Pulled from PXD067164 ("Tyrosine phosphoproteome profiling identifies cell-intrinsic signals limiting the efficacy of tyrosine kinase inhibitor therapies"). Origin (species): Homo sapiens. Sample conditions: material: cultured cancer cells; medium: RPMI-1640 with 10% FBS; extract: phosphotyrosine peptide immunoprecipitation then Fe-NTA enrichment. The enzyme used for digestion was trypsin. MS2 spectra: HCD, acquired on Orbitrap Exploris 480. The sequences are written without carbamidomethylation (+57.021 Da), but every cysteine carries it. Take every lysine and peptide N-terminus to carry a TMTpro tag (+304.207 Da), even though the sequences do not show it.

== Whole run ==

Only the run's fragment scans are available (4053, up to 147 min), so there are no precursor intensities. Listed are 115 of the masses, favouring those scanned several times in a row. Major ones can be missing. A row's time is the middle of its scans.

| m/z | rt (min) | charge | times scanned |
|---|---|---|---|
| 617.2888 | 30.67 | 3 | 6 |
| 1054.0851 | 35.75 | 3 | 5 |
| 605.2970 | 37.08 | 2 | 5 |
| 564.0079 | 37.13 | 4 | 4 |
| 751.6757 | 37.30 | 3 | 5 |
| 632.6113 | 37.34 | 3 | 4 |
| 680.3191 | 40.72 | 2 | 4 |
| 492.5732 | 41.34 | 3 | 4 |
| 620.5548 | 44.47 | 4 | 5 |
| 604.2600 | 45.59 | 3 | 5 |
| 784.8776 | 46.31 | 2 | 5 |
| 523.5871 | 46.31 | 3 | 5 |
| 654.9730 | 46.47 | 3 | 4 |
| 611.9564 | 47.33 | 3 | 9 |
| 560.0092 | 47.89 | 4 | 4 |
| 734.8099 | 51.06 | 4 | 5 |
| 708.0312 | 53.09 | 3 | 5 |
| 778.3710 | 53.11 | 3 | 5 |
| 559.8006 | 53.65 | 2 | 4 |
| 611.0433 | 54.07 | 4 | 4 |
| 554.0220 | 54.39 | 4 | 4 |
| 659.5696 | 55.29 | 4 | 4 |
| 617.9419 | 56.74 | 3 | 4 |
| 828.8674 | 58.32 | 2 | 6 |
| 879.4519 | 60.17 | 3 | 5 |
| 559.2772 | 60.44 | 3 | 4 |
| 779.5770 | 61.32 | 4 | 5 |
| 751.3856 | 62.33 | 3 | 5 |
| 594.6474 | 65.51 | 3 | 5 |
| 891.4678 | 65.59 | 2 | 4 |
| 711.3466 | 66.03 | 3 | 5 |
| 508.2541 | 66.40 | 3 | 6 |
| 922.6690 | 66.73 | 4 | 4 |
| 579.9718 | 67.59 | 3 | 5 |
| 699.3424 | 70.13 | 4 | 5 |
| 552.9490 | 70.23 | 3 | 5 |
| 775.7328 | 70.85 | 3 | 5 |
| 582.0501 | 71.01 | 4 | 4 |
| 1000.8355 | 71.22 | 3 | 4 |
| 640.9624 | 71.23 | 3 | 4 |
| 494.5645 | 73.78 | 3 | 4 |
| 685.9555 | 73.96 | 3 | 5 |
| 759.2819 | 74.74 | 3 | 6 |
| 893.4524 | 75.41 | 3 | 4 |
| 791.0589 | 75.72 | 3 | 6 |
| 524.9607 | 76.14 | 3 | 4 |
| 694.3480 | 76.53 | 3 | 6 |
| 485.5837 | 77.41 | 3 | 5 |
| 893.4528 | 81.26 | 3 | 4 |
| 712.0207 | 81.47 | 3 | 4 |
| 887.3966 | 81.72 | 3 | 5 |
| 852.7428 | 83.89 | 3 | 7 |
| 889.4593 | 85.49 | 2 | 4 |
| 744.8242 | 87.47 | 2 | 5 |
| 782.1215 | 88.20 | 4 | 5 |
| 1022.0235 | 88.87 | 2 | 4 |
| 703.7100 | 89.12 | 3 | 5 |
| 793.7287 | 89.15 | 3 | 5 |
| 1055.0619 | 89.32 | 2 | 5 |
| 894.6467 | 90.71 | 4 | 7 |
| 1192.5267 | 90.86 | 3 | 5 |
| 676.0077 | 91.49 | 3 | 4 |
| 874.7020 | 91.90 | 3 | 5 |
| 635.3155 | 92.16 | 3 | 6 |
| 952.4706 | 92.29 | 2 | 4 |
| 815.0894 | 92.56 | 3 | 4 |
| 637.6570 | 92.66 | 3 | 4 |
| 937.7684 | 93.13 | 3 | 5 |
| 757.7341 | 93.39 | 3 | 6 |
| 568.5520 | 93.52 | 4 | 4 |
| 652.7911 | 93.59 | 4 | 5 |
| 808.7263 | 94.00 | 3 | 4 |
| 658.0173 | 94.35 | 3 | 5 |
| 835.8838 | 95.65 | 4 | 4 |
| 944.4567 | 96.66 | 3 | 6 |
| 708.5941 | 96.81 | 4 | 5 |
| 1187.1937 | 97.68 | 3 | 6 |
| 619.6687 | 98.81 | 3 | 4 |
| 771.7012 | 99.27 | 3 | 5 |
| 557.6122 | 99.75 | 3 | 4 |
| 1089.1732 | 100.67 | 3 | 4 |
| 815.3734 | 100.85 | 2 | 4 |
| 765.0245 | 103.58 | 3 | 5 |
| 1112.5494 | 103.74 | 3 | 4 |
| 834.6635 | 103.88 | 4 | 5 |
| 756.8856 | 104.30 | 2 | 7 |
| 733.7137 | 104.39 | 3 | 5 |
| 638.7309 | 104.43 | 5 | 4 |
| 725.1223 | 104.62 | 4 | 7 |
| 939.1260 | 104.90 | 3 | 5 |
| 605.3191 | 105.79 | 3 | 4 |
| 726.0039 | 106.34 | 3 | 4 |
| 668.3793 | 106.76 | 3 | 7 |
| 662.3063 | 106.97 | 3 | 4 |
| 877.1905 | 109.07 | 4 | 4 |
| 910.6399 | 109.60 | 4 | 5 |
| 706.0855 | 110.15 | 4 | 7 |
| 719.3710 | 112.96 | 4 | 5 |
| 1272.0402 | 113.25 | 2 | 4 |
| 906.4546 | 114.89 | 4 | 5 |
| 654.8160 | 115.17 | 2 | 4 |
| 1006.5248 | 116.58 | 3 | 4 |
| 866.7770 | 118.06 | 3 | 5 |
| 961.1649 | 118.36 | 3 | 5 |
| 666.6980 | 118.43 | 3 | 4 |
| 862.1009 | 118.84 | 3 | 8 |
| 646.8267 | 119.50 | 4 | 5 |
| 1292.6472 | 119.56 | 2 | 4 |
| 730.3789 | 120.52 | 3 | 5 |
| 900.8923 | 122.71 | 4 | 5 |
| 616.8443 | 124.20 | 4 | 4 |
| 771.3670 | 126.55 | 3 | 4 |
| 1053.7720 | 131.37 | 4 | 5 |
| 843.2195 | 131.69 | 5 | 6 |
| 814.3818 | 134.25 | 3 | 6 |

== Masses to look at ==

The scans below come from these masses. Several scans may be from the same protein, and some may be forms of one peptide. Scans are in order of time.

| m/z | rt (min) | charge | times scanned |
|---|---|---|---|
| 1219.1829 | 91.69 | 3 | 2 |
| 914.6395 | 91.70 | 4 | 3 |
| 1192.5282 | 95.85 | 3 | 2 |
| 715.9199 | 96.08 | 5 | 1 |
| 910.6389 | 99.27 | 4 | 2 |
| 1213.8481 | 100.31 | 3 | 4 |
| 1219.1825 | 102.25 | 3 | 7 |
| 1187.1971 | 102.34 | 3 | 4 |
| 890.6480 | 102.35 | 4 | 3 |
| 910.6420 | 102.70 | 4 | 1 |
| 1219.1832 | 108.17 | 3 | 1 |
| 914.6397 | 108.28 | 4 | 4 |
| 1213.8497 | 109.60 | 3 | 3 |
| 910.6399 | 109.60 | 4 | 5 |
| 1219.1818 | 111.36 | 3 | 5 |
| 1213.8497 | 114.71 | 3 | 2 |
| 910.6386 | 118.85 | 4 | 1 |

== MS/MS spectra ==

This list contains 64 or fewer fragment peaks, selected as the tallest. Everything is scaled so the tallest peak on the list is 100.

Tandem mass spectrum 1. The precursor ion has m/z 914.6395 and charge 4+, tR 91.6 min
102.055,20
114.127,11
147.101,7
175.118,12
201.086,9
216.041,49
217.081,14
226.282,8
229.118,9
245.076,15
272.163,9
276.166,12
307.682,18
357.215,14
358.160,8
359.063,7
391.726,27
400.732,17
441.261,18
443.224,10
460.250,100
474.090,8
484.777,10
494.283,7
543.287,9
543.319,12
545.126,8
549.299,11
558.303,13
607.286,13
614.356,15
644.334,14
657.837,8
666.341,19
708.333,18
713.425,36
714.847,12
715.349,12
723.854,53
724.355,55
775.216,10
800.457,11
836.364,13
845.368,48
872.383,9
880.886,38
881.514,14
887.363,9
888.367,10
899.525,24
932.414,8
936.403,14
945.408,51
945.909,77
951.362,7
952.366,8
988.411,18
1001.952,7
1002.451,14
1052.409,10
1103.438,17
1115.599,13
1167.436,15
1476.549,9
What each peak is:
y1 +R	175.118
y2 +T	276.166
y4 +PS	460.250
y5 +M(+15.99)	607.286
y6 +T	708.333
y7 +Y(+79.97)	951.362
y8 +T	1052.409
y9 +D	1167.436
b2 +TH	543.319
b2 2+	272.163
b3 +A	614.356
b3 2+	307.682
b4 +V	713.425
b4 2+	357.215
b5 +S	800.457
b5 2+	400.732
b6 +V	899.525
b8 +SE	1115.599
b8 2+	558.303
b10 2+ +TD	666.341
b11 2+ +D	723.854
b12 2+ +Y(+79.97)	845.368
b13 2+ +A	880.886
b14 2+ +E	945.408
b15 2+ +I	1001.952
y4-NH3	443.224
y5-CH4SO	543.287
y6-CH4SO	644.334
y7-CH4SO	887.363
y8-CH4SO	988.411
y9-CH4SO	1103.438
y12-CH4SO	1476.549
b5-H2O 2+	391.726
b6-H2O	881.514
b6-H2O 2+	441.261
b7-H2O 2+	484.777
b8-H2O 2+	549.299
b11-H2O 2+	714.847
b12-H2O 2+	836.364
b14-H2O 2+	936.403
internal AE	201.086
internal SE	217.081
internal ID	229.118
internal DE	245.076
internal IDE	358.160
internal DY(+79.97)	359.063
internal DDY(+79.97)	474.090
internal DDY(+79.97)A	545.126
imm E	102.055
imm Y(ph)	216.041
b11-H2O 2+ M+1	715.349
b11 2+ M+1	724.355
y7-CH4SO M+1	888.367
b14 2+ M+1	945.909
y7 M+1	952.366
b15 2+ M+1	1002.451
Best hit: THAVSVSETDDY(+79.97)AEIIDEEDTY(+79.97)TM(+15.99)PSTR (near certain)

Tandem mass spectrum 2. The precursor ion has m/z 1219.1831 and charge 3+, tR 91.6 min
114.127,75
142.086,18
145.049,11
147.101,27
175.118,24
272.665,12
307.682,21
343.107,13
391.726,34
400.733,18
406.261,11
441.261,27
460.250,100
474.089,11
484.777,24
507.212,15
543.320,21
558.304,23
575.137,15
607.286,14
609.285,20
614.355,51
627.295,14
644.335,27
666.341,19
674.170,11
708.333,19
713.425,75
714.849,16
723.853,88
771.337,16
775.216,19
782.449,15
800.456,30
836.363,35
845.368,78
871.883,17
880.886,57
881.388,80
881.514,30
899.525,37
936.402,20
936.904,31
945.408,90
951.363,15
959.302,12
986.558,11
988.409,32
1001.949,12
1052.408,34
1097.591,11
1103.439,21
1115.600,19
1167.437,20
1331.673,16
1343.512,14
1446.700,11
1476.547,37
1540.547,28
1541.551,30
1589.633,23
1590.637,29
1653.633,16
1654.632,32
Same neutral mass as scan 1, in a different charge state and at about the same time. The peaks in common include that scan's b15 2+, y1, y4, y5, y6, y7, y8 and y9.
What each peak is:
y1 +R	175.118
y4 +PST	460.250
y5 +M(+15.99)	607.286
y6 +T	708.333
y7 +Y(+79.97)	951.363
y8 +T	1052.408
y9 +D	1167.437
y12 +DEE	1540.547
y13 +I	1653.633
b1 +T	406.261
b2 +H	543.320
b3 +A	614.355
b3 2+	307.682
b4 +V	713.425
b5 +S	800.456
b5 2+	400.733
b6 +V	899.525
b7 +S	986.558
b8 +E	1115.600
b8 2+	558.304
b10 +TD	1331.673
b10 2+	666.341
b11 +D	1446.700
b11 2+	723.853
b12 2+ +Y(+79.97)	845.368
b13 2+ +A	880.886
b14 2+ +E	945.408
b15 2+ +I	1001.949
y6-CH4SO	644.335
y8-CH4SO	988.409
y9-CH4SO	1103.439
y12-CH4SO	1476.547
b5-H2O	782.449
b5-H2O 2+	391.726
b6-H2O	881.514
b6-H2O 2+	441.261
b7-H2O 2+	484.777
b8-H2O	1097.591
b11-H2O 2+	714.849
b12-H2O 2+	836.363
b13-H2O 2+	871.883
b14-H2O 2+	936.402
b24-H2O 2+	1589.633
internal DDY(+79.97)	474.089
internal TDDY(+79.97)	575.137
b13 2+ M+1	881.388
b14-H2O 2+ M+1	936.904
y12 M+1	1541.551
Best hit: THAVSVSETDDY(+79.97)AEIIDEEDTY(+79.97)TM(+15.99)PSTR (near certain)

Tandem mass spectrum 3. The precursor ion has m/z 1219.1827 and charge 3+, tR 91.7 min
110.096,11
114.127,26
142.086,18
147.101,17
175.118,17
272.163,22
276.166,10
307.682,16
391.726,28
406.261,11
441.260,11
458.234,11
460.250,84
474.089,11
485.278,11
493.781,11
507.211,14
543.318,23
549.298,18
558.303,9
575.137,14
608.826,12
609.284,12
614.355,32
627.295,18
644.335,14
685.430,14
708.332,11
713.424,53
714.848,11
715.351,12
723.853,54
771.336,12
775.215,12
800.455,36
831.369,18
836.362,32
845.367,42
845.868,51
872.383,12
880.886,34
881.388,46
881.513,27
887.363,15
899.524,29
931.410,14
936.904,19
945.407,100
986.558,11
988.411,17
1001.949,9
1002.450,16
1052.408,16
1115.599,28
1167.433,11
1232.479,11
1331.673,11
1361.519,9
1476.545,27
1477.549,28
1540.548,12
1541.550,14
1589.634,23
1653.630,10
The same precursor as scan 2 and at about the same time. Recurring here: that scan's b15 2+, y1, y4, y6, y8, y9, y12 and y13.
What each peak is:
y1 +R	175.118
y2 +T	276.166
y4 +PS	460.250
y6 +TM(+15.99)	708.332
y8 +TY(+79.97)	1052.408
y9 +D	1167.433
y12 +DEE	1540.548
y13 +I	1653.630
b1 +T	406.261
b2 +H	543.318
b2 2+	272.163
b3 +A	614.355
b3 2+	307.682
b4 +V	713.424
b5 +S	800.455
b6 +V	899.524
b7 +S	986.558
b7 2+	493.781
b8 +E	1115.599
b8 2+	558.303
b9 2+ +T	608.826
b10 +D	1331.673
b11 2+ +D	723.853
b12 2+ +Y(+79.97)	845.367
b13 2+ +A	880.886
b14 2+ +E	945.407
b15 2+ +I	1001.949
y6-CH4SO	644.335
y7-CH4SO	887.363
y8-CH4SO	988.411
y10-CH4SO	1232.479
y11-CH4SO	1361.519
y12-CH4SO	1476.545
b5-H2O 2+	391.726
b6-H2O	881.513
b6-H2O 2+	441.260
b8-H2O 2+	549.298
b11-H2O 2+	714.848
b12-H2O 2+	836.362
b24-H2O 2+	1589.634
a4	685.430
internal DDY(+79.97)	474.089
internal TDDY(+79.97)	575.137
b11-H2O 2+ M+1	715.351
b12 2+ M+1	845.868
b13 2+ M+1	881.388
b15 2+ M+1	1002.450
y12-CH4SO M+1	1477.549
y12 M+1	1541.550
Best hit: THAVSVSETDDY(+79.97)AEIIDEEDTY(+79.97)TM(+15.99)PSTR (near certain)

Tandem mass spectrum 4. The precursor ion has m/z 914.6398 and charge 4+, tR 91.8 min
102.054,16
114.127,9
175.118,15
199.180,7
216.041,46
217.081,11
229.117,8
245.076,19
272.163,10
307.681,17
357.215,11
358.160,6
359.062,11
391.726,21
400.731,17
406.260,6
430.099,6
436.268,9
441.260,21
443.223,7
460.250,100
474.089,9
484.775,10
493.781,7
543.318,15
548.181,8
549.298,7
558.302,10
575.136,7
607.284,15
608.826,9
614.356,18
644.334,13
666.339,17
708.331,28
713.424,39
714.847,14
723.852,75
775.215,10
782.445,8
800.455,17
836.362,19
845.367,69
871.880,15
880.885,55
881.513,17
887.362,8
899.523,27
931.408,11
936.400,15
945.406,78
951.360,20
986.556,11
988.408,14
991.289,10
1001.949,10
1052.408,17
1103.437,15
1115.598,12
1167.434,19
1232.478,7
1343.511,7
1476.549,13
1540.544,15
Same precursor as scan 1 and at about the same time. The peaks in common include that scan's b15 2+, y1, y4, y5, y6, y7, y8 and y9.
What each peak is:
y1 +R	175.118
y4 +PST	460.250
y5 +M(+15.99)	607.284
y6 +T	708.331
y7 +Y(+79.97)	951.360
y8 +T	1052.408
y9 +D	1167.434
y12 +DEE	1540.544
b1 +T	406.260
b2 +H	543.318
b2 2+	272.163
b3 +A	614.356
b3 2+	307.681
b4 +V	713.424
b4 2+	357.215
b5 +S	800.455
b5 2+	400.731
b6 +V	899.523
b7 +S	986.556
b7 2+	493.781
b8 +E	1115.598
b8 2+	558.302
b9 2+ +T	608.826
b10 2+ +D	666.339
b11 2+ +D	723.852
b12 2+ +Y(+79.97)	845.367
b13 2+ +A	880.885
b14 2+ +E	945.406
b15 2+ +I	1001.949
y4-NH3	443.223
y6-CH4SO	644.334
y7-CH4SO	887.362
y8-CH4SO	988.408
y9-CH4SO	1103.437
y10-CH4SO	1232.478
y12-CH4SO	1476.549
b5-H2O	782.445
b5-H2O 2+	391.726
b6-H2O	881.513
b6-H2O 2+	441.260
b7-H2O 2+	484.775
b8-H2O 2+	549.298
b11-H2O 2+	714.847
b12-H2O 2+	836.362
b13-H2O 2+	871.880
b14-H2O 2+	936.400
internal SE	217.081
internal ID	229.117
internal DE	245.076
internal IDE	358.160
internal DY(+79.97)	359.062
internal DY(+79.97)A	430.099
internal DDY(+79.97)	474.089
internal TDDY(+79.97)	575.136
imm E	102.054
imm Y(ph)	216.041
Best hit: THAVSVSETDDY(+79.97)AEIIDEEDTY(+79.97)TM(+15.99)PSTR (near certain)

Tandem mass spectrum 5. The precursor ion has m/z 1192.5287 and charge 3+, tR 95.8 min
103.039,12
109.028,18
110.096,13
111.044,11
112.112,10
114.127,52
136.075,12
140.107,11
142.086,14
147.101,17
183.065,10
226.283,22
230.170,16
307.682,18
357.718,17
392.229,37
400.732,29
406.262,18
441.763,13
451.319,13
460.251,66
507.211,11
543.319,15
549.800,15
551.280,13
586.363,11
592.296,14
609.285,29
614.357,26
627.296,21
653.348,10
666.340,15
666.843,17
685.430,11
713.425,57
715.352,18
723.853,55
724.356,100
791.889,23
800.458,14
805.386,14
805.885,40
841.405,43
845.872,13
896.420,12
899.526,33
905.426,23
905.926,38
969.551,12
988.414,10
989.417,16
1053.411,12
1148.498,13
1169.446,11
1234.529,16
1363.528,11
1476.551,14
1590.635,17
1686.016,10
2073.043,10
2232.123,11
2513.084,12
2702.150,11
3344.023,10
Relative to scan 3, the neutral mass is about 79.96 Da lighter. Shared peaks include that scan's b2, b3, b3 2+, b4, b5, b6, b11 2+ and y4. Shifted by that mass, divided by the ion's charge: that scan's b12 2+ to 805.386, b14 2+ to 905.426.
What each peak is:
y4	460.251
b1 +T	406.262
b2 +H	543.319
b3 +A	614.357
b3 2+	307.682
b4 +V	713.425
b5 +S	800.458
b5 2+	400.732
b6 +V	899.526
b10 2+	666.340
b11 2+ +D	723.853
b12 2+ +Y	805.386
b14 2+ +AE	905.426
y8-CH4SO	988.414
y12-CH4SO	1476.551
b14-H2O 2+	896.420
a3	586.363
a4	685.430
imm Y	136.075
b10 2+ M+1	666.843
b14 2+ M+1	905.926
Best hit: THAVSVSETDDYAEIIDEEDTY(+79.97)TM(+15.99)PSTR (very likely)

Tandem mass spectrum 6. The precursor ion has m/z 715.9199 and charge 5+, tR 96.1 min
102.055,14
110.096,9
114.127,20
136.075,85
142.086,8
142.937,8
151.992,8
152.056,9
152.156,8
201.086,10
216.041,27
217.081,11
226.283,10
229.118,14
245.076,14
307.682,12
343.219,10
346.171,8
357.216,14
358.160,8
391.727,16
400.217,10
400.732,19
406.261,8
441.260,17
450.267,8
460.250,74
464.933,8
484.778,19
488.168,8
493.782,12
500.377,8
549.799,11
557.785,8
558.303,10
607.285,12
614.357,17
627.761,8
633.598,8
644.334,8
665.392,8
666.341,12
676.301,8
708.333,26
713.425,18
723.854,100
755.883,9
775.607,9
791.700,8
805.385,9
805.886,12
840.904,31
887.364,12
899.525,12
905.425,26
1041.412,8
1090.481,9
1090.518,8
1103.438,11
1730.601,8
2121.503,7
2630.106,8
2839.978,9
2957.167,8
The same neutral mass as scan 5, at another charge and at about the same time. Recurring here: scan 5's b4, b5 2+, b6, b10 2+, b11 2+, b12 2+, b14 2+ and y4.
What each peak is:
y4	460.250
y5 +M(+15.99)	607.285
y6 +T	708.333
b1 +T	406.261
b3 +HA	614.357
b3 2+	307.682
b4 +V	713.425
b4 2+	357.216
b5 2+ +S	400.732
b6 +V	899.525
b6 2+	450.267
b7 2+ +S	493.782
b8 2+ +E	558.303
b10 2+ +TD	666.341
b11 2+ +D	723.854
b12 2+ +Y	805.385
b13 2+ +A	840.904
b14 2+ +E	905.425
y3-NH3	346.171
y6-CH4SO	644.334
y7-CH4SO	887.364
y9-CH4SO	1103.438
b5-H2O 2+	391.727
b6-H2O 2+	441.260
b7-H2O 2+	484.778
internal AE	201.086
internal SE	217.081
internal ID	229.118
internal DE	245.076
internal IDE	358.160
imm E	102.055
imm Y	136.075
imm Y(ph)	216.041
b12 2+ M+1	805.886
Best hit: THAVSVSETDDYAEIIDEEDTY(+79.97)TM(+15.99)PSTR (near certain)

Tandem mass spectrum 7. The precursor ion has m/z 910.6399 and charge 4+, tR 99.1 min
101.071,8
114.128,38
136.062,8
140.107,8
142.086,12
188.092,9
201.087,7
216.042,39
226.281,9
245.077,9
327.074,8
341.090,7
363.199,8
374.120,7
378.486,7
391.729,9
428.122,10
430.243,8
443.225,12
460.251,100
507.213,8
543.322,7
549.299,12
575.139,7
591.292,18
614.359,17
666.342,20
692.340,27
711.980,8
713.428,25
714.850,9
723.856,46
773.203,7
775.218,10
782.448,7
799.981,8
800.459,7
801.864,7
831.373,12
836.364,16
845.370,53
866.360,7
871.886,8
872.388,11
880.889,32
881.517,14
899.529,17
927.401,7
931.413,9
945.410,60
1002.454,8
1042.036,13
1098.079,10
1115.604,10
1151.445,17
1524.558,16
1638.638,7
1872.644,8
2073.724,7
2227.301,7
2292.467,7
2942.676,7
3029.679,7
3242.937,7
Compared with scan 3, this peptide measures about 16.00 Da lighter. Shared peaks include scan 3's b5, b6, b8, b11 2+, b12 2+, b13 2+, b14 2+ and y4. Shifted by that mass: that scan's y6 to 692.340, y9 to 1151.445, y12 to 1524.558.
What each peak is:
y3 +STR	363.199
y4 +P	460.251
y5 +M	591.292
y6 +T	692.340
y9 +DTY(+79.97)	1151.445
y12 +DEE	1524.558
b2 +TH	543.322
b3 +A	614.359
b4 +V	713.428
b5 +S	800.459
b6 +V	899.529
b8 +SE	1115.604
b10 2+ +TD	666.342
b11 2+ +D	723.856
b12 2+ +Y(+79.97)	845.370
b13 2+ +A	880.889
b14 2+ +E	945.410
y4-NH3	443.225
b5-H2O	782.448
b5-H2O 2+	391.729
b6-H2O	881.517
b8-H2O 2+	549.299
b11-H2O 2+	714.850
b12-H2O 2+	836.364
b13-H2O 2+	871.886
internal AE	201.087
internal DE	245.077
internal DEE	374.120
internal TDDY(+79.97)	575.139
imm Y(ph)	216.042
b13-H2O 2+ M+1	872.388
Best hit: THAVSVSETDDY(+79.97)AEIIDEEDTY(+79.97)TMPSTR (near certain)

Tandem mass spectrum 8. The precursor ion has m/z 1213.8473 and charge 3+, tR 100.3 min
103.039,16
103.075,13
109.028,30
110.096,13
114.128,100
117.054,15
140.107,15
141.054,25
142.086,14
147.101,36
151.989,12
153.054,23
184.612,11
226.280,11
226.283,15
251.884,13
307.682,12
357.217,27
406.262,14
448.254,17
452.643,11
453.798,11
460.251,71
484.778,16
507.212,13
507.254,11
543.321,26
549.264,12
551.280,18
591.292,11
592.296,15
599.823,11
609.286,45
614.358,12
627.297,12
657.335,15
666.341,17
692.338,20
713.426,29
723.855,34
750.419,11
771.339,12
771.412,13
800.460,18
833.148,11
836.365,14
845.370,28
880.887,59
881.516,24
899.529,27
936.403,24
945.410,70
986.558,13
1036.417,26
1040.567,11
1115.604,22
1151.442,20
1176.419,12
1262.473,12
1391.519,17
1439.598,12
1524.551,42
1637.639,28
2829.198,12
Same neutral mass as scan 7, in a different charge state. The peaks in common include that scan's b12 2+, b13 2+, b14 2+, y4, y5, y6, y9 and y12.
What each peak is:
y4	460.251
y5 +M	591.292
y6 +T	692.338
y8 +TY(+79.97)	1036.417
y9 +D	1151.442
y12 +DEE	1524.551
y13 +I	1637.639
b1 +T	406.262
b2 +H	543.321
b3 +A	614.358
b3 2+	307.682
b4 +V	713.426
b4 2+	357.217
b5 +S	800.460
b6 +V	899.529
b7 +S	986.558
b8 +E	1115.604
b10 2+ +TD	666.341
b11 2+ +D	723.855
b12 2+ +Y(+79.97)	845.370
b13 2+ +A	880.887
b14 2+ +E	945.410
y10-H2O	1262.473
y11-H2O	1391.519
b6-H2O	881.516
b7-H2O 2+	484.778
b9-H2O 2+	599.823
b10-H2O 2+	657.335
b12-H2O 2+	836.365
b14-H2O 2+	936.403
Best hit: THAVSVSETDDY(+79.97)AEIIDEEDTY(+79.97)TMPSTR (very likely); THAVSVSET(+79.97)DDYAEIIDEEDTY(+79.97)TMPSTR (long shot)

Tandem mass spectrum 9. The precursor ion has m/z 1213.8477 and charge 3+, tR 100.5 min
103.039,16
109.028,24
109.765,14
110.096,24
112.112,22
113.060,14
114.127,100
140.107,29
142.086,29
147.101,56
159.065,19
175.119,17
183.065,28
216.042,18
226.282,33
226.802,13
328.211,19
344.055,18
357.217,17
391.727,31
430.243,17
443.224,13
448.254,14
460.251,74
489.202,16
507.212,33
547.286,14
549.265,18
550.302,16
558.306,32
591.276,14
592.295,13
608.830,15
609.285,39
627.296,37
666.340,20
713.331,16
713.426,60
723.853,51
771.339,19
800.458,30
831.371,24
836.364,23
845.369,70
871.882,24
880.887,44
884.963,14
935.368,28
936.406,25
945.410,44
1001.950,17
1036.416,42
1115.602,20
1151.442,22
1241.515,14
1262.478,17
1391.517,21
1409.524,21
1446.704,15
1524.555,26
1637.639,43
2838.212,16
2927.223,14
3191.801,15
The same precursor as scan 8 and at about the same time. The peaks in common include scan 8's b12 2+, b13 2+, b14 2+, y4, y8, y9, y12 and y13.
What each peak is:
y1 +R	175.119
y4 +PST	460.251
y7 +Y(+79.97)TM	935.368
y8 +T	1036.416
y9 +D	1151.442
y11 +EE	1409.524
y12 +D	1524.555
y13 +I	1637.639
b4	713.426
b4 2+	357.217
b5 +S	800.458
b8 +VSE	1115.602
b8 2+	558.306
b9 2+ +T	608.830
b10 2+ +D	666.340
b11 +D	1446.704
b11 2+	723.853
b12 2+ +Y(+79.97)	845.369
b13 2+ +A	880.887
b14 2+ +E	945.410
b15 2+ +I	1001.950
y4-NH3	443.224
y10-H2O	1262.478
y11-H2O	1391.517
b5-H2O 2+	391.727
b12-H2O 2+	836.364
b13-H2O 2+	871.882
b14-H2O 2+	936.406
imm Y(ph)	216.042
Best hit: THAVSVSETDDY(+79.97)AEIIDEEDTY(+79.97)TMPSTR (near certain)

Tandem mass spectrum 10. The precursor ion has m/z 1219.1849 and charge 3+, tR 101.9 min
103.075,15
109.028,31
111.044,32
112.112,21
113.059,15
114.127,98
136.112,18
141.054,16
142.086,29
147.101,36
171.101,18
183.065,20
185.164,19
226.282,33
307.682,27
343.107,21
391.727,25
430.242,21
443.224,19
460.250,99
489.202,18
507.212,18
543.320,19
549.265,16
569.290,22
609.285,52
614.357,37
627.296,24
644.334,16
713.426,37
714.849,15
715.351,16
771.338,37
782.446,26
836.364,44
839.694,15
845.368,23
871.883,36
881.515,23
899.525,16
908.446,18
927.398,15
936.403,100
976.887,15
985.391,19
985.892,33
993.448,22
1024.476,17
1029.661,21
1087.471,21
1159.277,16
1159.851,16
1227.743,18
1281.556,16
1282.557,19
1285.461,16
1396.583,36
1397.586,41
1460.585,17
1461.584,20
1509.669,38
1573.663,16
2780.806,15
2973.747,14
What each peak is:
y4	460.250
y9	1087.471
y12 +DEE	1460.585
y13 +I	1573.663
b2 +TH	543.320
b3 +A	614.357
b3 2+	307.682
b4 +V	713.426
b6 +SV	899.525
b14 2+	985.391
y4-NH3	443.224
y6-CH4SO	644.334
y8-CH4SO	908.446
y11-CH4SO	1281.556
y12-CH4SO	1396.583
y13-CH4SO	1509.669
b5-H2O	782.446
b5-H2O 2+	391.727
b6-H2O	881.515
b11-H3PO4 2+	714.849
b12-H3PO4 2+	836.364
b13-H3PO4 2+	871.883
b14-H3PO4 2+	936.403
b11-H3PO4 2+ M+1	715.351
b14 2+ M+1	985.892
y11-CH4SO M+1	1282.557
y12-CH4SO M+1	1397.586
y12 M+1	1461.584
Best hit: THAVSVS(+79.97)ETDDY(+79.97)AEIIDEEDTYTM(+15.99)PSTR (toss-up); THAVS(+79.97)VSETDDY(+79.97)AEIIDEEDTYTM(+15.99)PSTR (long shot); THAVSVSET(+79.97)DDY(+79.97)AEIIDEEDTYTM(+15.99)PSTR (long shot)

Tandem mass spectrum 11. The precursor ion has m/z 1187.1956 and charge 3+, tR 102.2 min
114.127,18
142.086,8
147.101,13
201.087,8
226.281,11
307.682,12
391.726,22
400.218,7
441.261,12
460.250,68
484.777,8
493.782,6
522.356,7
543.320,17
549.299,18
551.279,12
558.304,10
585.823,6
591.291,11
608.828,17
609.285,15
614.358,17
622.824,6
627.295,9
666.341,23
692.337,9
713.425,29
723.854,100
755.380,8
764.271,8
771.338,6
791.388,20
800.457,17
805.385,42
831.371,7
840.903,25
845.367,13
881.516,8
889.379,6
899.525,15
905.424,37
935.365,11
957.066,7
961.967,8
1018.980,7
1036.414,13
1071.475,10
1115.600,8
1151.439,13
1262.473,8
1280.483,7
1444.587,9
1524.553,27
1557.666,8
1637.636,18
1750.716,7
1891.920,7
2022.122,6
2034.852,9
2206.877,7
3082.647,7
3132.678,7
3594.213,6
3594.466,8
Against scan 8, this peptide measures about 79.96 Da lighter. The peaks in common include scan 8's b11 2+, y4, y5, y6, y8, y9, y12 and y13. Moved by the same mass, divided by the ion's charge: that scan's b12 2+ to 805.385, b13 2+ to 840.903, b14 2+ to 905.424.
What each peak is:
y4	460.250
y5 +M	591.291
y6 +T	692.337
y7 +Y(+79.97)	935.365
y8 +T	1036.414
y9 +D	1151.439
y10 +E	1280.483
y12 +DE	1524.553
y13 +I	1637.636
y14 +I	1750.716
b2 +TH	543.320
b3 +A	614.358
b3 2+	307.682
b4 +V	713.425
b5 +S	800.457
b6 +V	899.525
b7 2+ +S	493.782
b8 +E	1115.600
b8 2+	558.304
b9 2+ +T	608.828
b10 2+ +D	666.341
b11 2+ +D	723.854
b12 2+ +Y	805.385
b13 2+ +A	840.903
b14 2+ +E	905.424
b15 2+ +I	961.967
y10-H2O	1262.473
b5-H2O 2+	391.726
b6-H2O	881.516
b6-H2O 2+	441.261
b7-H2O 2+	484.777
b8-H2O 2+	549.299
internal AE	201.087
Best hit: THAVSVSETDDYAEIIDEEDTY(+79.97)TMPSTR (near certain)

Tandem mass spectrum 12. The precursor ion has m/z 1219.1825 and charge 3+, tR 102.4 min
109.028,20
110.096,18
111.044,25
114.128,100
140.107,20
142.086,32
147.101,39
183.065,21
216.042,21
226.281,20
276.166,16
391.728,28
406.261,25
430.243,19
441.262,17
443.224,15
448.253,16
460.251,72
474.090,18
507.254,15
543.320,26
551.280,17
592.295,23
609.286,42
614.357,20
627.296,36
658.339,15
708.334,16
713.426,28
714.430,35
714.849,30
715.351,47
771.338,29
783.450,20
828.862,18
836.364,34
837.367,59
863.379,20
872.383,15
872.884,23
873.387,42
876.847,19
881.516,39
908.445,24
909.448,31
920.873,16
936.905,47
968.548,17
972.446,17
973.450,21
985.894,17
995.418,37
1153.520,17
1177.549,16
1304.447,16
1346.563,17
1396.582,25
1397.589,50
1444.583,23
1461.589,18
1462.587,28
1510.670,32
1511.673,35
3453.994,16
Same precursor as scan 3, but 11 min later. A modification may sit on another residue here, which would move the fragments between the two sites. Recurring here: scan 3's b1, b2, b3, b4, y2, y4 and y6.
What each peak is:
y2 +TR	276.166
y4 +PS	460.251
y6 +TM(+15.99)	708.334
y8 +TY	972.446
b1 +T	406.261
b2 +H	543.320
b3 +A	614.357
b4 +V	713.426
b13 2+	920.873
y4-NH3	443.224
y8-CH4SO	908.445
y12-CH4SO	1396.582
b5-H3PO4 2+	391.728
b6-H3PO4	881.516
b6-H3PO4 2+	441.262
b7-H3PO4	968.548
b8-H2O	1177.549
b11-H3PO4 2+	714.849
b12-H3PO4 2+	836.364
internal DDY(+79.97)	474.090
imm Y(ph)	216.042
b11-H3PO4 2+ M+1	715.351
Best hit: THAVS(+79.97)VSETDDY(+79.97)AEIIDEEDTYTM(+15.99)PSTR (near certain)

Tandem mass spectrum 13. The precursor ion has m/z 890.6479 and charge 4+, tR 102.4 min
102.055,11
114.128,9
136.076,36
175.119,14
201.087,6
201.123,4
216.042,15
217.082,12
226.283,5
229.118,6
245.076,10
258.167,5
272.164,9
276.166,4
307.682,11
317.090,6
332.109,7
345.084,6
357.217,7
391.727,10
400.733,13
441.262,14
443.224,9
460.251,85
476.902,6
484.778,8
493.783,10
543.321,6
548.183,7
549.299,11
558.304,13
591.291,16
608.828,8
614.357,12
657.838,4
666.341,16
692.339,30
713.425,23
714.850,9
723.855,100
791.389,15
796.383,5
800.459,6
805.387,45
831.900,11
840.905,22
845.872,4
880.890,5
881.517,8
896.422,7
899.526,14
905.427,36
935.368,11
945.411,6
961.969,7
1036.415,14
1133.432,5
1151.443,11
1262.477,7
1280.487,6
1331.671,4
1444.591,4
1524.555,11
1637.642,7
The same neutral mass as scan 11, at another charge and at about the same time. Recurring here: that scan's y5, y6, y7, y8, y9, y10, y12 and y13.
What each peak is:
y1 +R	175.119
y2 +T	276.166
y4 +PS	460.251
y5 +M	591.291
y6 +T	692.339
y7 +Y(+79.97)	935.368
y8 +T	1036.415
y9 +D	1151.443
y10 +E	1280.487
y12 +DE	1524.555
y13 +I	1637.642
b2 +TH	543.321
b2 2+	272.164
b3 +A	614.357
b3 2+	307.682
b4 +V	713.425
b4 2+	357.217
b5 +S	800.459
b5 2+	400.733
b6 +V	899.526
b7 2+ +S	493.783
b8 2+ +E	558.304
b9 2+ +T	608.828
b10 +D	1331.671
b10 2+	666.341
b11 2+ +D	723.855
b12 2+ +Y	805.387
b13 2+ +A	840.905
b14 2+ +E	905.427
b15 2+ +I	961.969
y4-NH3	443.224
y9-H2O	1133.432
y10-H2O	1262.477
b5-H2O 2+	391.727
b6-H2O	881.517
b6-H2O 2+	441.262
b7-H2O 2+	484.778
b8-H2O 2+	549.299
b11-H2O 2+	714.850
b12-H2O 2+	796.383
b13-H2O 2+	831.900
b14-H2O 2+	896.422
internal AE	201.087
internal ID-CO	201.123
internal SE	217.082
internal ID	229.118
internal DE	245.076
internal TY(+79.97)-CO	317.090
internal TDD	332.109
internal TY(+79.97)	345.084
imm E	102.055
imm Y	136.076
imm Y(ph)	216.042
Best hit: THAVSVSETDDYAEIIDEEDTY(+79.97)TMPSTR (near certain)

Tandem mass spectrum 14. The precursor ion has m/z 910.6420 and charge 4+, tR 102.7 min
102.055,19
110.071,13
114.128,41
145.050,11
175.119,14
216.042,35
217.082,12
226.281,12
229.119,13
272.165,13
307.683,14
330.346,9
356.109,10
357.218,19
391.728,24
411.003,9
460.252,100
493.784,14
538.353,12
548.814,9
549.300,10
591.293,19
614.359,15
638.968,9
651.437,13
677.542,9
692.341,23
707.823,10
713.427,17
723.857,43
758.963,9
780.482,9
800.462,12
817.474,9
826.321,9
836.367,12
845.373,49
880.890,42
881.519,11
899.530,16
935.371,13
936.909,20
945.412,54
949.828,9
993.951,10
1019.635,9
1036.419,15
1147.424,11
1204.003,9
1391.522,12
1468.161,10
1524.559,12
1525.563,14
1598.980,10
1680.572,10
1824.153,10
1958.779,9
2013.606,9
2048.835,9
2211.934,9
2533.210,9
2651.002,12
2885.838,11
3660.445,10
Same precursor as scan 7, but 4 min later. The peaks in common include that scan's b11 2+, b12 2+, b13 2+, b14 2+, y4, y5, y6 and y12.
What each peak is:
y1 +R	175.119
y4 +PST	460.252
y5 +M	591.293
y6 +T	692.341
y7 +Y(+79.97)	935.371
y8 +T	1036.419
y12	1524.559
b2 2+ +TH	272.165
b3 +A	614.359
b3 2+	307.683
b4 +V	713.427
b4 2+	357.218
b5 +S	800.462
b6 +V	899.530
b7 2+ +S	493.784
b11 2+	723.857
b12 2+ +Y(+79.97)	845.373
b13 2+ +A	880.890
b14 2+ +E	945.412
y11-H2O	1391.522
b5-H2O 2+	391.728
b6-H2O	881.519
b8-H2O 2+	549.300
b12-H2O 2+	836.367
internal SE	217.082
internal ID	229.119
imm E	102.055
imm H	110.071
imm Y(ph)	216.042
y12 M+1	1525.563
Best hit: THAVSVSETDDY(+79.97)AEIIDEEDTY(+79.97)TMPSTR (near certain)

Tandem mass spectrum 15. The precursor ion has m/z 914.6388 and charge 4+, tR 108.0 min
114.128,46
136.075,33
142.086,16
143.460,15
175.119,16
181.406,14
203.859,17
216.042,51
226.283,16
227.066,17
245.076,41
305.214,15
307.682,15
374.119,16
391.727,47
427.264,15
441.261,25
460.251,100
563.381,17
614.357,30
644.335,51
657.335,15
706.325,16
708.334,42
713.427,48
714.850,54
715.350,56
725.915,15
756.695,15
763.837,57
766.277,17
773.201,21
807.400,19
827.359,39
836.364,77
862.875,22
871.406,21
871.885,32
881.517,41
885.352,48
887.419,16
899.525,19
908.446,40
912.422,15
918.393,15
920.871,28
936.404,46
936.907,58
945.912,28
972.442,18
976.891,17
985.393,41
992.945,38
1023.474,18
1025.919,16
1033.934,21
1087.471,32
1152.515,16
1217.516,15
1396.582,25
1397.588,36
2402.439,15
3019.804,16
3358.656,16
The same neutral mass as scan 3, in a different charge state, but 16 min later. A modification may sit on another residue here, which would move the fragments between the two sites. The peaks in common include that scan's b3, b3 2+, b4, y1, y4 and y6.
What each peak is:
y1 +R	175.119
y4 +PST	460.251
y6 +TM(+15.99)	708.334
y8 +TY	972.442
y9 +D	1087.471
b3 +THA	614.357
b3 2+	307.682
b4 +V	713.427
b10 2+	706.325
b11 2+ +D	763.837
b12 2+ +Y(+79.97)	885.352
b13 2+ +A	920.871
b14 2+ +E	985.393
y6-CH4SO	644.335
y7-CH4SO	807.400
y8-CH4SO	908.446
y9-CH4SO	1023.474
y10-CH4SO	1152.515
y12-CH4SO	1396.582
b5-H3PO4 2+	391.727
b6-H3PO4	881.517
b6-H3PO4 2+	441.261
b10-H3PO4 2+	657.335
b11-H3PO4 2+	714.850
b12-H3PO4 2+	836.364
b13-H3PO4 2+	871.885
b14-H3PO4 2+	936.404
b15-H3PO4 2+	992.945
internal DE-H2O	227.066
internal DE	245.076
internal DEE	374.119
imm Y	136.075
imm Y(ph)	216.042
intact tag	305.214
b11-H3PO4 2+ M+1	715.350
b14-H3PO4 2+ M+1	936.907
y12-CH4SO M+1	1397.588
Best hit: THAVS(+79.97)VSETDDY(+79.97)AEIIDEEDTYTM(+15.99)PSTR (very likely); THAVSVS(+79.97)ETDDY(+79.97)AEIIDEEDTYTM(+15.99)PSTR (long shot)

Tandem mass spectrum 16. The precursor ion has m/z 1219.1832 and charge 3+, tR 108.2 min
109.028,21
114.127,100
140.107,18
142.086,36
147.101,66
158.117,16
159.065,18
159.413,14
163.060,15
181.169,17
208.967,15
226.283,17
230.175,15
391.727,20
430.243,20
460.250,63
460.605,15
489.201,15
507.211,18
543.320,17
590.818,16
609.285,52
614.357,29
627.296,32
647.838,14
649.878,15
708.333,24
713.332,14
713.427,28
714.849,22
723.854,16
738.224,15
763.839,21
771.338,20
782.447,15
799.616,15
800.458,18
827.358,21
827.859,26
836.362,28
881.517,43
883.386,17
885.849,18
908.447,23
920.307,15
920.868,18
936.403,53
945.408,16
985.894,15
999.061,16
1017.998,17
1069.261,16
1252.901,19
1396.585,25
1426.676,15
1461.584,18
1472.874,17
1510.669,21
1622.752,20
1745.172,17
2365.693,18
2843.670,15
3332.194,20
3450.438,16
What each peak is:
y4	460.250
y6 +TM(+15.99)	708.333
b2 +TH	543.320
b3 +A	614.357
b4 +V	713.427
b11 2+	763.839
b13 2+ +Y(+79.97)A	920.868
y8-CH4SO	908.447
y12-CH4SO	1396.585
y14-CH4SO	1622.752
b5-H3PO4	782.447
b5-H3PO4 2+	391.727
b6-H3PO4	881.517
b11-H3PO4 2+	714.849
b12-H3PO4 2+	836.362
b14-H3PO4 2+	936.403
Best hit: THAVS(+79.97)VSETDDY(+79.97)AEIIDEEDTYTM(+15.99)PSTR (long shot); THAVSVS(+79.97)ETDDY(+79.97)AEIIDEEDTYTM(+15.99)PSTR (long shot); THAVSVSET(+79.97)DDY(+79.97)AEIIDEEDTYTM(+15.99)PSTR (long shot)

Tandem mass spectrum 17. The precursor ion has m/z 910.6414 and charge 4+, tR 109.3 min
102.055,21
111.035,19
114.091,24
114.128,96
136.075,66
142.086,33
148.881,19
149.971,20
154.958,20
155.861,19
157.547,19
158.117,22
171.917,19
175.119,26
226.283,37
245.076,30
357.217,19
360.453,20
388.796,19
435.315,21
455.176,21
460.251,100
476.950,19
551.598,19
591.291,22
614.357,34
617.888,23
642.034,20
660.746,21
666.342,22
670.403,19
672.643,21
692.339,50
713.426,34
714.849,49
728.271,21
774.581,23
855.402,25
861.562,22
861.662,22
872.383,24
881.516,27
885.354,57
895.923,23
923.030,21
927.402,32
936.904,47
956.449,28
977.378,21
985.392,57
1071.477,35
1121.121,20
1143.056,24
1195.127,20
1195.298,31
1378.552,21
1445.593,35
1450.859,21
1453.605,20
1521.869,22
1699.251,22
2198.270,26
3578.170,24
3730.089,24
The same precursor as scan 14, but 7 min later. A modification may sit on another residue here, which would move the fragments between the two sites. The peaks in common include scan 14's b3, b4, b4 2+, y1, y4, y5 and y6.
What each peak is:
y1 +R	175.119
y4 +PST	460.251
y5 +M	591.291
y6 +T	692.339
y7 +Y	855.402
y8 +T	956.449
y9 +D	1071.477
b3 +THA	614.357
b4 +V	713.426
b4 2+	357.217
b12 2+	885.354
b14 2+ +AE	985.392
y16-NH3 2+	927.402
b6-H3PO4	881.516
b11-H3PO4 2+	714.849
imm E	102.055
imm Y	136.075
Best hit: THAVS(+79.97)VSETDDY(+79.97)AEIIDEEDTYTMPSTR (toss-up); THAVSVS(+79.97)ETDDY(+79.97)AEIIDEEDTYTMPSTR (long shot); THAVSVSET(+79.97)DDY(+79.97)AEIIDEEDTYTMPSTR (long shot)

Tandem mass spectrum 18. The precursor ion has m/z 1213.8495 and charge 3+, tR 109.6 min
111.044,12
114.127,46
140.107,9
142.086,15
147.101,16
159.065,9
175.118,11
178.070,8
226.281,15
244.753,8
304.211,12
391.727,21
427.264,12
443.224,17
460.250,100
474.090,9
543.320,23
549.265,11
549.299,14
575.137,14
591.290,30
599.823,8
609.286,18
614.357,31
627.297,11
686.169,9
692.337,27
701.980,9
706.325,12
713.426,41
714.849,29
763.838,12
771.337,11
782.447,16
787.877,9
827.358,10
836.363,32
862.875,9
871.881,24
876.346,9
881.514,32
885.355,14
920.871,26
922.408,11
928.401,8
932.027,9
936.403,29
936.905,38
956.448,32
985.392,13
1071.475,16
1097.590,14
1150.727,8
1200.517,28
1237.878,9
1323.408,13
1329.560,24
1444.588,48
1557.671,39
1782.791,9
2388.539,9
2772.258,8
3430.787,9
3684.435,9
The same neutral mass as scan 7, at another charge, but 10 min later. A modification may sit on another residue here, which would move the fragments between the two sites. Shared peaks include scan 7's b2, b3, b4, y4, y5 and y6.
What each peak is:
y1 +R	175.118
y4 +PST	460.250
y5 +M	591.290
y6 +T	692.337
y8 +TY	956.448
y9 +D	1071.475
y10 +E	1200.517
y11 +E	1329.560
y12 +D	1444.588
y13 +I	1557.671
b2 +TH	543.320
b3 +A	614.357
b4 +V	713.426
b10 2+	706.325
b11 2+ +D	763.838
b12 2+ +Y(+79.97)	885.355
b13 2+ +A	920.871
b14 2+ +E	985.392
y4-NH3	443.224
b5-H3PO4	782.447
b5-H3PO4 2+	391.727
b6-H3PO4	881.514
b8-H3PO4	1097.590
b8-H3PO4 2+	549.299
b9-H3PO4 2+	599.823
b11-H3PO4 2+	714.849
b12-H3PO4 2+	836.363
b12-H2O 2+	876.346
b13-H3PO4 2+	871.881
b14-H3PO4 2+	936.403
internal DDY(+79.97)	474.090
internal TDDY(+79.97)	575.137
b14-H3PO4 2+ M+1	936.905
Best hit: THAVS(+79.97)VSETDDY(+79.97)AEIIDEEDTYTMPSTR (very likely)

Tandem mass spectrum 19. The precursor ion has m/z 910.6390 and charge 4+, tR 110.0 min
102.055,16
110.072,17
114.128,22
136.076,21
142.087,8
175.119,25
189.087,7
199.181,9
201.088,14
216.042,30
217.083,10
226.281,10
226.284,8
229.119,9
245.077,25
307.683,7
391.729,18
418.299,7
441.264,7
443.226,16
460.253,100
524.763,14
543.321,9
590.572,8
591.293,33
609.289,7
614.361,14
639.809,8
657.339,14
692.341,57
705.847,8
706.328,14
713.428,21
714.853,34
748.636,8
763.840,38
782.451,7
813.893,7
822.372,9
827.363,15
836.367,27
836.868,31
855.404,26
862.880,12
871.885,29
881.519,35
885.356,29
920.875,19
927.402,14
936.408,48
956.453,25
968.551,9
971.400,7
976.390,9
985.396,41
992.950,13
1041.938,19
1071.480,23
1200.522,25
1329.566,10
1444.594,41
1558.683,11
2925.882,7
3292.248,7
Same neutral mass as scan 18, in a different charge state and at about the same time. Shared peaks include scan 18's y4, y5, y6, y8, y9, y10, y11 and y12.
What each peak is:
y1 +R	175.119
y4 +PST	460.253
y5 +M	591.293
y6 +T	692.341
y7 +Y	855.404
y8 +T	956.453
y9 +D	1071.480
y10 +E	1200.522
y11 +E	1329.566
y12 +D	1444.594
b2 +TH	543.321
b3 +A	614.361
b3 2+	307.683
b4 +V	713.428
b10 2+	706.328
b11 2+ +D	763.840
b12 2+ +Y(+79.97)	885.356
b13 2+ +A	920.875
b14 2+ +E	985.396
b15 2+ +I	1041.938
y4-NH3	443.226
b5-H3PO4	782.451
b5-H3PO4 2+	391.729
b6-H3PO4	881.519
b6-H3PO4 2+	441.264
b7-H3PO4	968.551
b7-H2O 2+	524.763
b9-H2O 2+	639.809
b10-H3PO4 2+	657.339
b11-H3PO4 2+	714.853
b12-H3PO4 2+	836.367
b13-H3PO4 2+	871.885
b14-H3PO4 2+	936.408
b14-H2O 2+	976.390
b15-H3PO4 2+	992.950
internal ST	189.087
internal AE	201.088
internal SE	217.083
internal ID	229.119
internal DE	245.077
imm E	102.055
imm H	110.072
imm Y	136.076
imm Y(ph)	216.042
b12-H3PO4 2+ M+1	836.868
Best hit: THAVS(+79.97)VSETDDY(+79.97)AEIIDEEDTYTMPSTR (near certain)

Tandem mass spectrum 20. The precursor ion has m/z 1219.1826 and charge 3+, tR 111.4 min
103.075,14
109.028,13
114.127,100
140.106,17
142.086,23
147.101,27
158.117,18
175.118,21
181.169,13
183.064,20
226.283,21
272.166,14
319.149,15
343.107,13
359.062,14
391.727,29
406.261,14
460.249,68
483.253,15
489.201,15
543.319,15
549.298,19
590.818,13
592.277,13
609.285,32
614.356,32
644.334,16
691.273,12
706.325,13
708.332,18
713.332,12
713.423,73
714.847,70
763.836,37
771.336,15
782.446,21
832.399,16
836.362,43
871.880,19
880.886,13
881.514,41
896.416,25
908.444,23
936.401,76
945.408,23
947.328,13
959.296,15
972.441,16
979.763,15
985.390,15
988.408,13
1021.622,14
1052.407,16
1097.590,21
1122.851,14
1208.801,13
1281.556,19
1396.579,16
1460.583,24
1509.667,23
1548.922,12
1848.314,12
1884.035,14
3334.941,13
The same neutral mass as scan 15, in a different charge state, but 3 min later. Shared peaks include scan 15's b4, b10 2+, b11 2+, b14 2+, y1, y4, y6 and y8.
What each peak is:
y1 +R	175.118
y4 +PST	460.249
y6 +TM(+15.99)	708.332
y8 +TY	972.441
y12	1460.583
b1 +T	406.261
b2 +H	543.319
b2 2+	272.166
b3 +A	614.356
b4 +V	713.423
b10 2+	706.325
b11 2+ +D	763.836
b14 2+ +Y(+79.97)AE	985.390
y6-CH4SO	644.334
y8-CH4SO	908.444
y11-CH4SO	1281.556
y12-CH4SO	1396.579
y13-CH4SO	1509.667
b5-H3PO4	782.446
b5-H3PO4 2+	391.727
b6-H3PO4	881.514
b8-H3PO4	1097.590
b8-H3PO4 2+	549.298
b11-H3PO4 2+	714.847
b12-H3PO4 2+	836.362
b13-H3PO4 2+	871.880
b14-H3PO4 2+	936.401
internal DY(+79.97)	359.062
Best hit: THAVS(+79.97)VSETDDY(+79.97)AEIIDEEDTYTM(+15.99)PSTR (very likely)

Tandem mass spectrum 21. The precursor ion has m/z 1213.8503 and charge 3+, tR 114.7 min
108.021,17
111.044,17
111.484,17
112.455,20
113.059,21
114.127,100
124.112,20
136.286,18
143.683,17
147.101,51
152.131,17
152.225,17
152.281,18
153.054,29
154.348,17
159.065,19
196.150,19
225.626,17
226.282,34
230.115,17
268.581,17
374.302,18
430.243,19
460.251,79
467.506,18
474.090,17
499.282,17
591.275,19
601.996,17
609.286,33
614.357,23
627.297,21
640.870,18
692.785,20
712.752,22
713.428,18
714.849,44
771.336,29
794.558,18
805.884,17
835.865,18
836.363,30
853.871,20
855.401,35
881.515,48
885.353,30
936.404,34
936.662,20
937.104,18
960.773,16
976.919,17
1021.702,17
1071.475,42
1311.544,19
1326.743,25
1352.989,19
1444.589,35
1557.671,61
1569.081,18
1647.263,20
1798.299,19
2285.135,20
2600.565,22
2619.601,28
What each peak is:
y4	460.251
y7 +YTM	855.401
y9 +DT	1071.475
y12 +DEE	1444.589
y13 +I	1557.671
b3 +THA	614.357
b4 +V	713.428
b12 2+	885.353
y11-H2O	1311.544
b6-H3PO4	881.515
b11-H3PO4 2+	714.849
b12-H3PO4 2+	836.363
b14-H3PO4 2+	936.404
internal DDY(+79.97)	474.090
Best hit: THAVS(+79.97)VSETDDY(+79.97)AEIIDEEDTYTMPSTR (toss-up); THAVSVS(+79.97)ETDDY(+79.97)AEIIDEEDTYTMPSTR (long shot); THAVSVSET(+79.97)DDY(+79.97)AEIIDEEDTYTMPSTR (long shot)

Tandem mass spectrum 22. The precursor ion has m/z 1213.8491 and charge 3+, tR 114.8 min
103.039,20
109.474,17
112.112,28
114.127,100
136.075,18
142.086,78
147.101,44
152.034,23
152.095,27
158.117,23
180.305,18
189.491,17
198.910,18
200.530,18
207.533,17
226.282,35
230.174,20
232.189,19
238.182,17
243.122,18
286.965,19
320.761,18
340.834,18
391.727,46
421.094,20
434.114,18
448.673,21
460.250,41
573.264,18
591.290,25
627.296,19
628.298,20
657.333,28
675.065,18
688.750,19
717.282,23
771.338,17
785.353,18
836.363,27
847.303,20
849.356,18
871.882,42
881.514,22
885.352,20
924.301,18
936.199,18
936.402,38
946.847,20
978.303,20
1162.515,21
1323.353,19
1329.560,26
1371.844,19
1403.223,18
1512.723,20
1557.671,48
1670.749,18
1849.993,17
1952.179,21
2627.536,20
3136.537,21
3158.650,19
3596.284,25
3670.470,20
What each peak is:
y4	460.250
y5 +M	591.290
y11	1329.560
y13 +ID	1557.671
y14 +I	1670.749
b12 2+	885.352
b5-H3PO4 2+	391.727
b6-H3PO4	881.514
b10-H3PO4 2+	657.333
b12-H3PO4 2+	836.363
b13-H3PO4 2+	871.882
b14-H3PO4 2+	936.402
imm Y	136.075
Best hit: THAVS(+79.97)VSETDDY(+79.97)AEIIDEEDTYTMPSTR (toss-up); T(+79.97)HAVSVSETDDY(+79.97)AEIIDEEDTYTMPSTR (toss-up)

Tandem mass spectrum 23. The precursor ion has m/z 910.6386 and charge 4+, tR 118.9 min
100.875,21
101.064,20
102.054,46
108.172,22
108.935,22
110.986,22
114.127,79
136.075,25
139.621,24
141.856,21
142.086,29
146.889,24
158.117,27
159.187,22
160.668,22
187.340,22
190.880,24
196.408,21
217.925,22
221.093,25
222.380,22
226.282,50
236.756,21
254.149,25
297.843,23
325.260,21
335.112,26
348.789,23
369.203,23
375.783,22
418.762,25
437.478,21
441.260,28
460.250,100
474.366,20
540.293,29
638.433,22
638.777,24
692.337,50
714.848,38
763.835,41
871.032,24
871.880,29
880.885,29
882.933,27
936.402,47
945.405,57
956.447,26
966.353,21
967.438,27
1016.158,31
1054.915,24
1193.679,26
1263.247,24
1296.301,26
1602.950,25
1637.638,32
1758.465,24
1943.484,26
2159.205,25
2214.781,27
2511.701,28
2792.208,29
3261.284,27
What each peak is:
y4	460.250
y6 +TM	692.337
y13	1637.638
b11 2+	763.835
b13 2+ +YA	880.885
b14 2+ +E	945.405
b6-H3PO4 2+	441.260
b11-H3PO4 2+	714.848
b13-H2O 2+	871.880
b14-H2O 2+	936.402
imm E	102.054
imm Y	136.075
Best hit: THAVS(+79.97)VSETDDYAEIIDEEDTY(+79.97)TMPSTR (long shot); THAVS(+79.97)VSETDDY(+79.97)AEIIDEEDTYTMPSTR (long shot); T(+79.97)HAVSVSETDDYAEIIDEEDTY(+79.97)TMPSTR (long shot); T(+79.97)HAVSVSETDDY(+79.97)AEIIDEEDTYTMPSTR (long shot)

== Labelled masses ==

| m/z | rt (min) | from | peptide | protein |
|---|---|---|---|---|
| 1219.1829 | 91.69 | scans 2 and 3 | THAVSVSETDDY(+79.97)AEIIDEEDTY(+79.97)TM(+15.99)PSTR | PTK2 |
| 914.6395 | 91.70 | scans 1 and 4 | THAVSVSETDDY(+79.97)AEIIDEEDTY(+79.97)TM(+15.99)PSTR | PTK2 |
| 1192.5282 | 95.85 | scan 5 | THAVSVSETDDYAEIIDEEDTY(+79.97)TM(+15.99)PSTR | PTK2 |
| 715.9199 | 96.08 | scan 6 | THAVSVSETDDYAEIIDEEDTY(+79.97)TM(+15.99)PSTR | PTK2 |
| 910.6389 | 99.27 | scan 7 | THAVSVSETDDY(+79.97)AEIIDEEDTY(+79.97)TMPSTR | PTK2 |
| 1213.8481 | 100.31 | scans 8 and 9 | THAVSVSETDDY(+79.97)AEIIDEEDTY(+79.97)TMPSTR | PTK2 |
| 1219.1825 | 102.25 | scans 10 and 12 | THAVS(+79.97)VSETDDY(+79.97)AEIIDEEDTYTM(+15.99)PSTR | PTK2 |
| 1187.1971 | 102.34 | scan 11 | THAVSVSETDDYAEIIDEEDTY(+79.97)TMPSTR | PTK2 |
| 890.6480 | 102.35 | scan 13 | THAVSVSETDDYAEIIDEEDTY(+79.97)TMPSTR | PTK2 |
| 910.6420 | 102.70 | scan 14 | THAVSVSETDDY(+79.97)AEIIDEEDTY(+79.97)TMPSTR | PTK2 |
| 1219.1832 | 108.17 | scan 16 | THAVS(+79.97)VSETDDY(+79.97)AEIIDEEDTYTM(+15.99)PSTR (only a guess) | PTK2, if the peptide is right |
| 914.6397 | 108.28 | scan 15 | THAVS(+79.97)VSETDDY(+79.97)AEIIDEEDTYTM(+15.99)PSTR (site uncertain) | PTK2 |
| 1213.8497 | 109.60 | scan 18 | THAVS(+79.97)VSETDDY(+79.97)AEIIDEEDTYTMPSTR | PTK2 |
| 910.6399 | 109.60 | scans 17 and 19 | THAVS(+79.97)VSETDDY(+79.97)AEIIDEEDTYTMPSTR | PTK2 |
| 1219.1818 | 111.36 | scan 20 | THAVS(+79.97)VSETDDY(+79.97)AEIIDEEDTYTM(+15.99)PSTR | PTK2 |
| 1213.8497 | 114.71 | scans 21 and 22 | THAVS(+79.97)VSETDDY(+79.97)AEIIDEEDTYTMPSTR (site uncertain) | PTK2 |
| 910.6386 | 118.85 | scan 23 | THAVS(+79.97)VSETDDYAEIIDEEDTY(+79.97)TMPSTR (site uncertain) | PTK2 |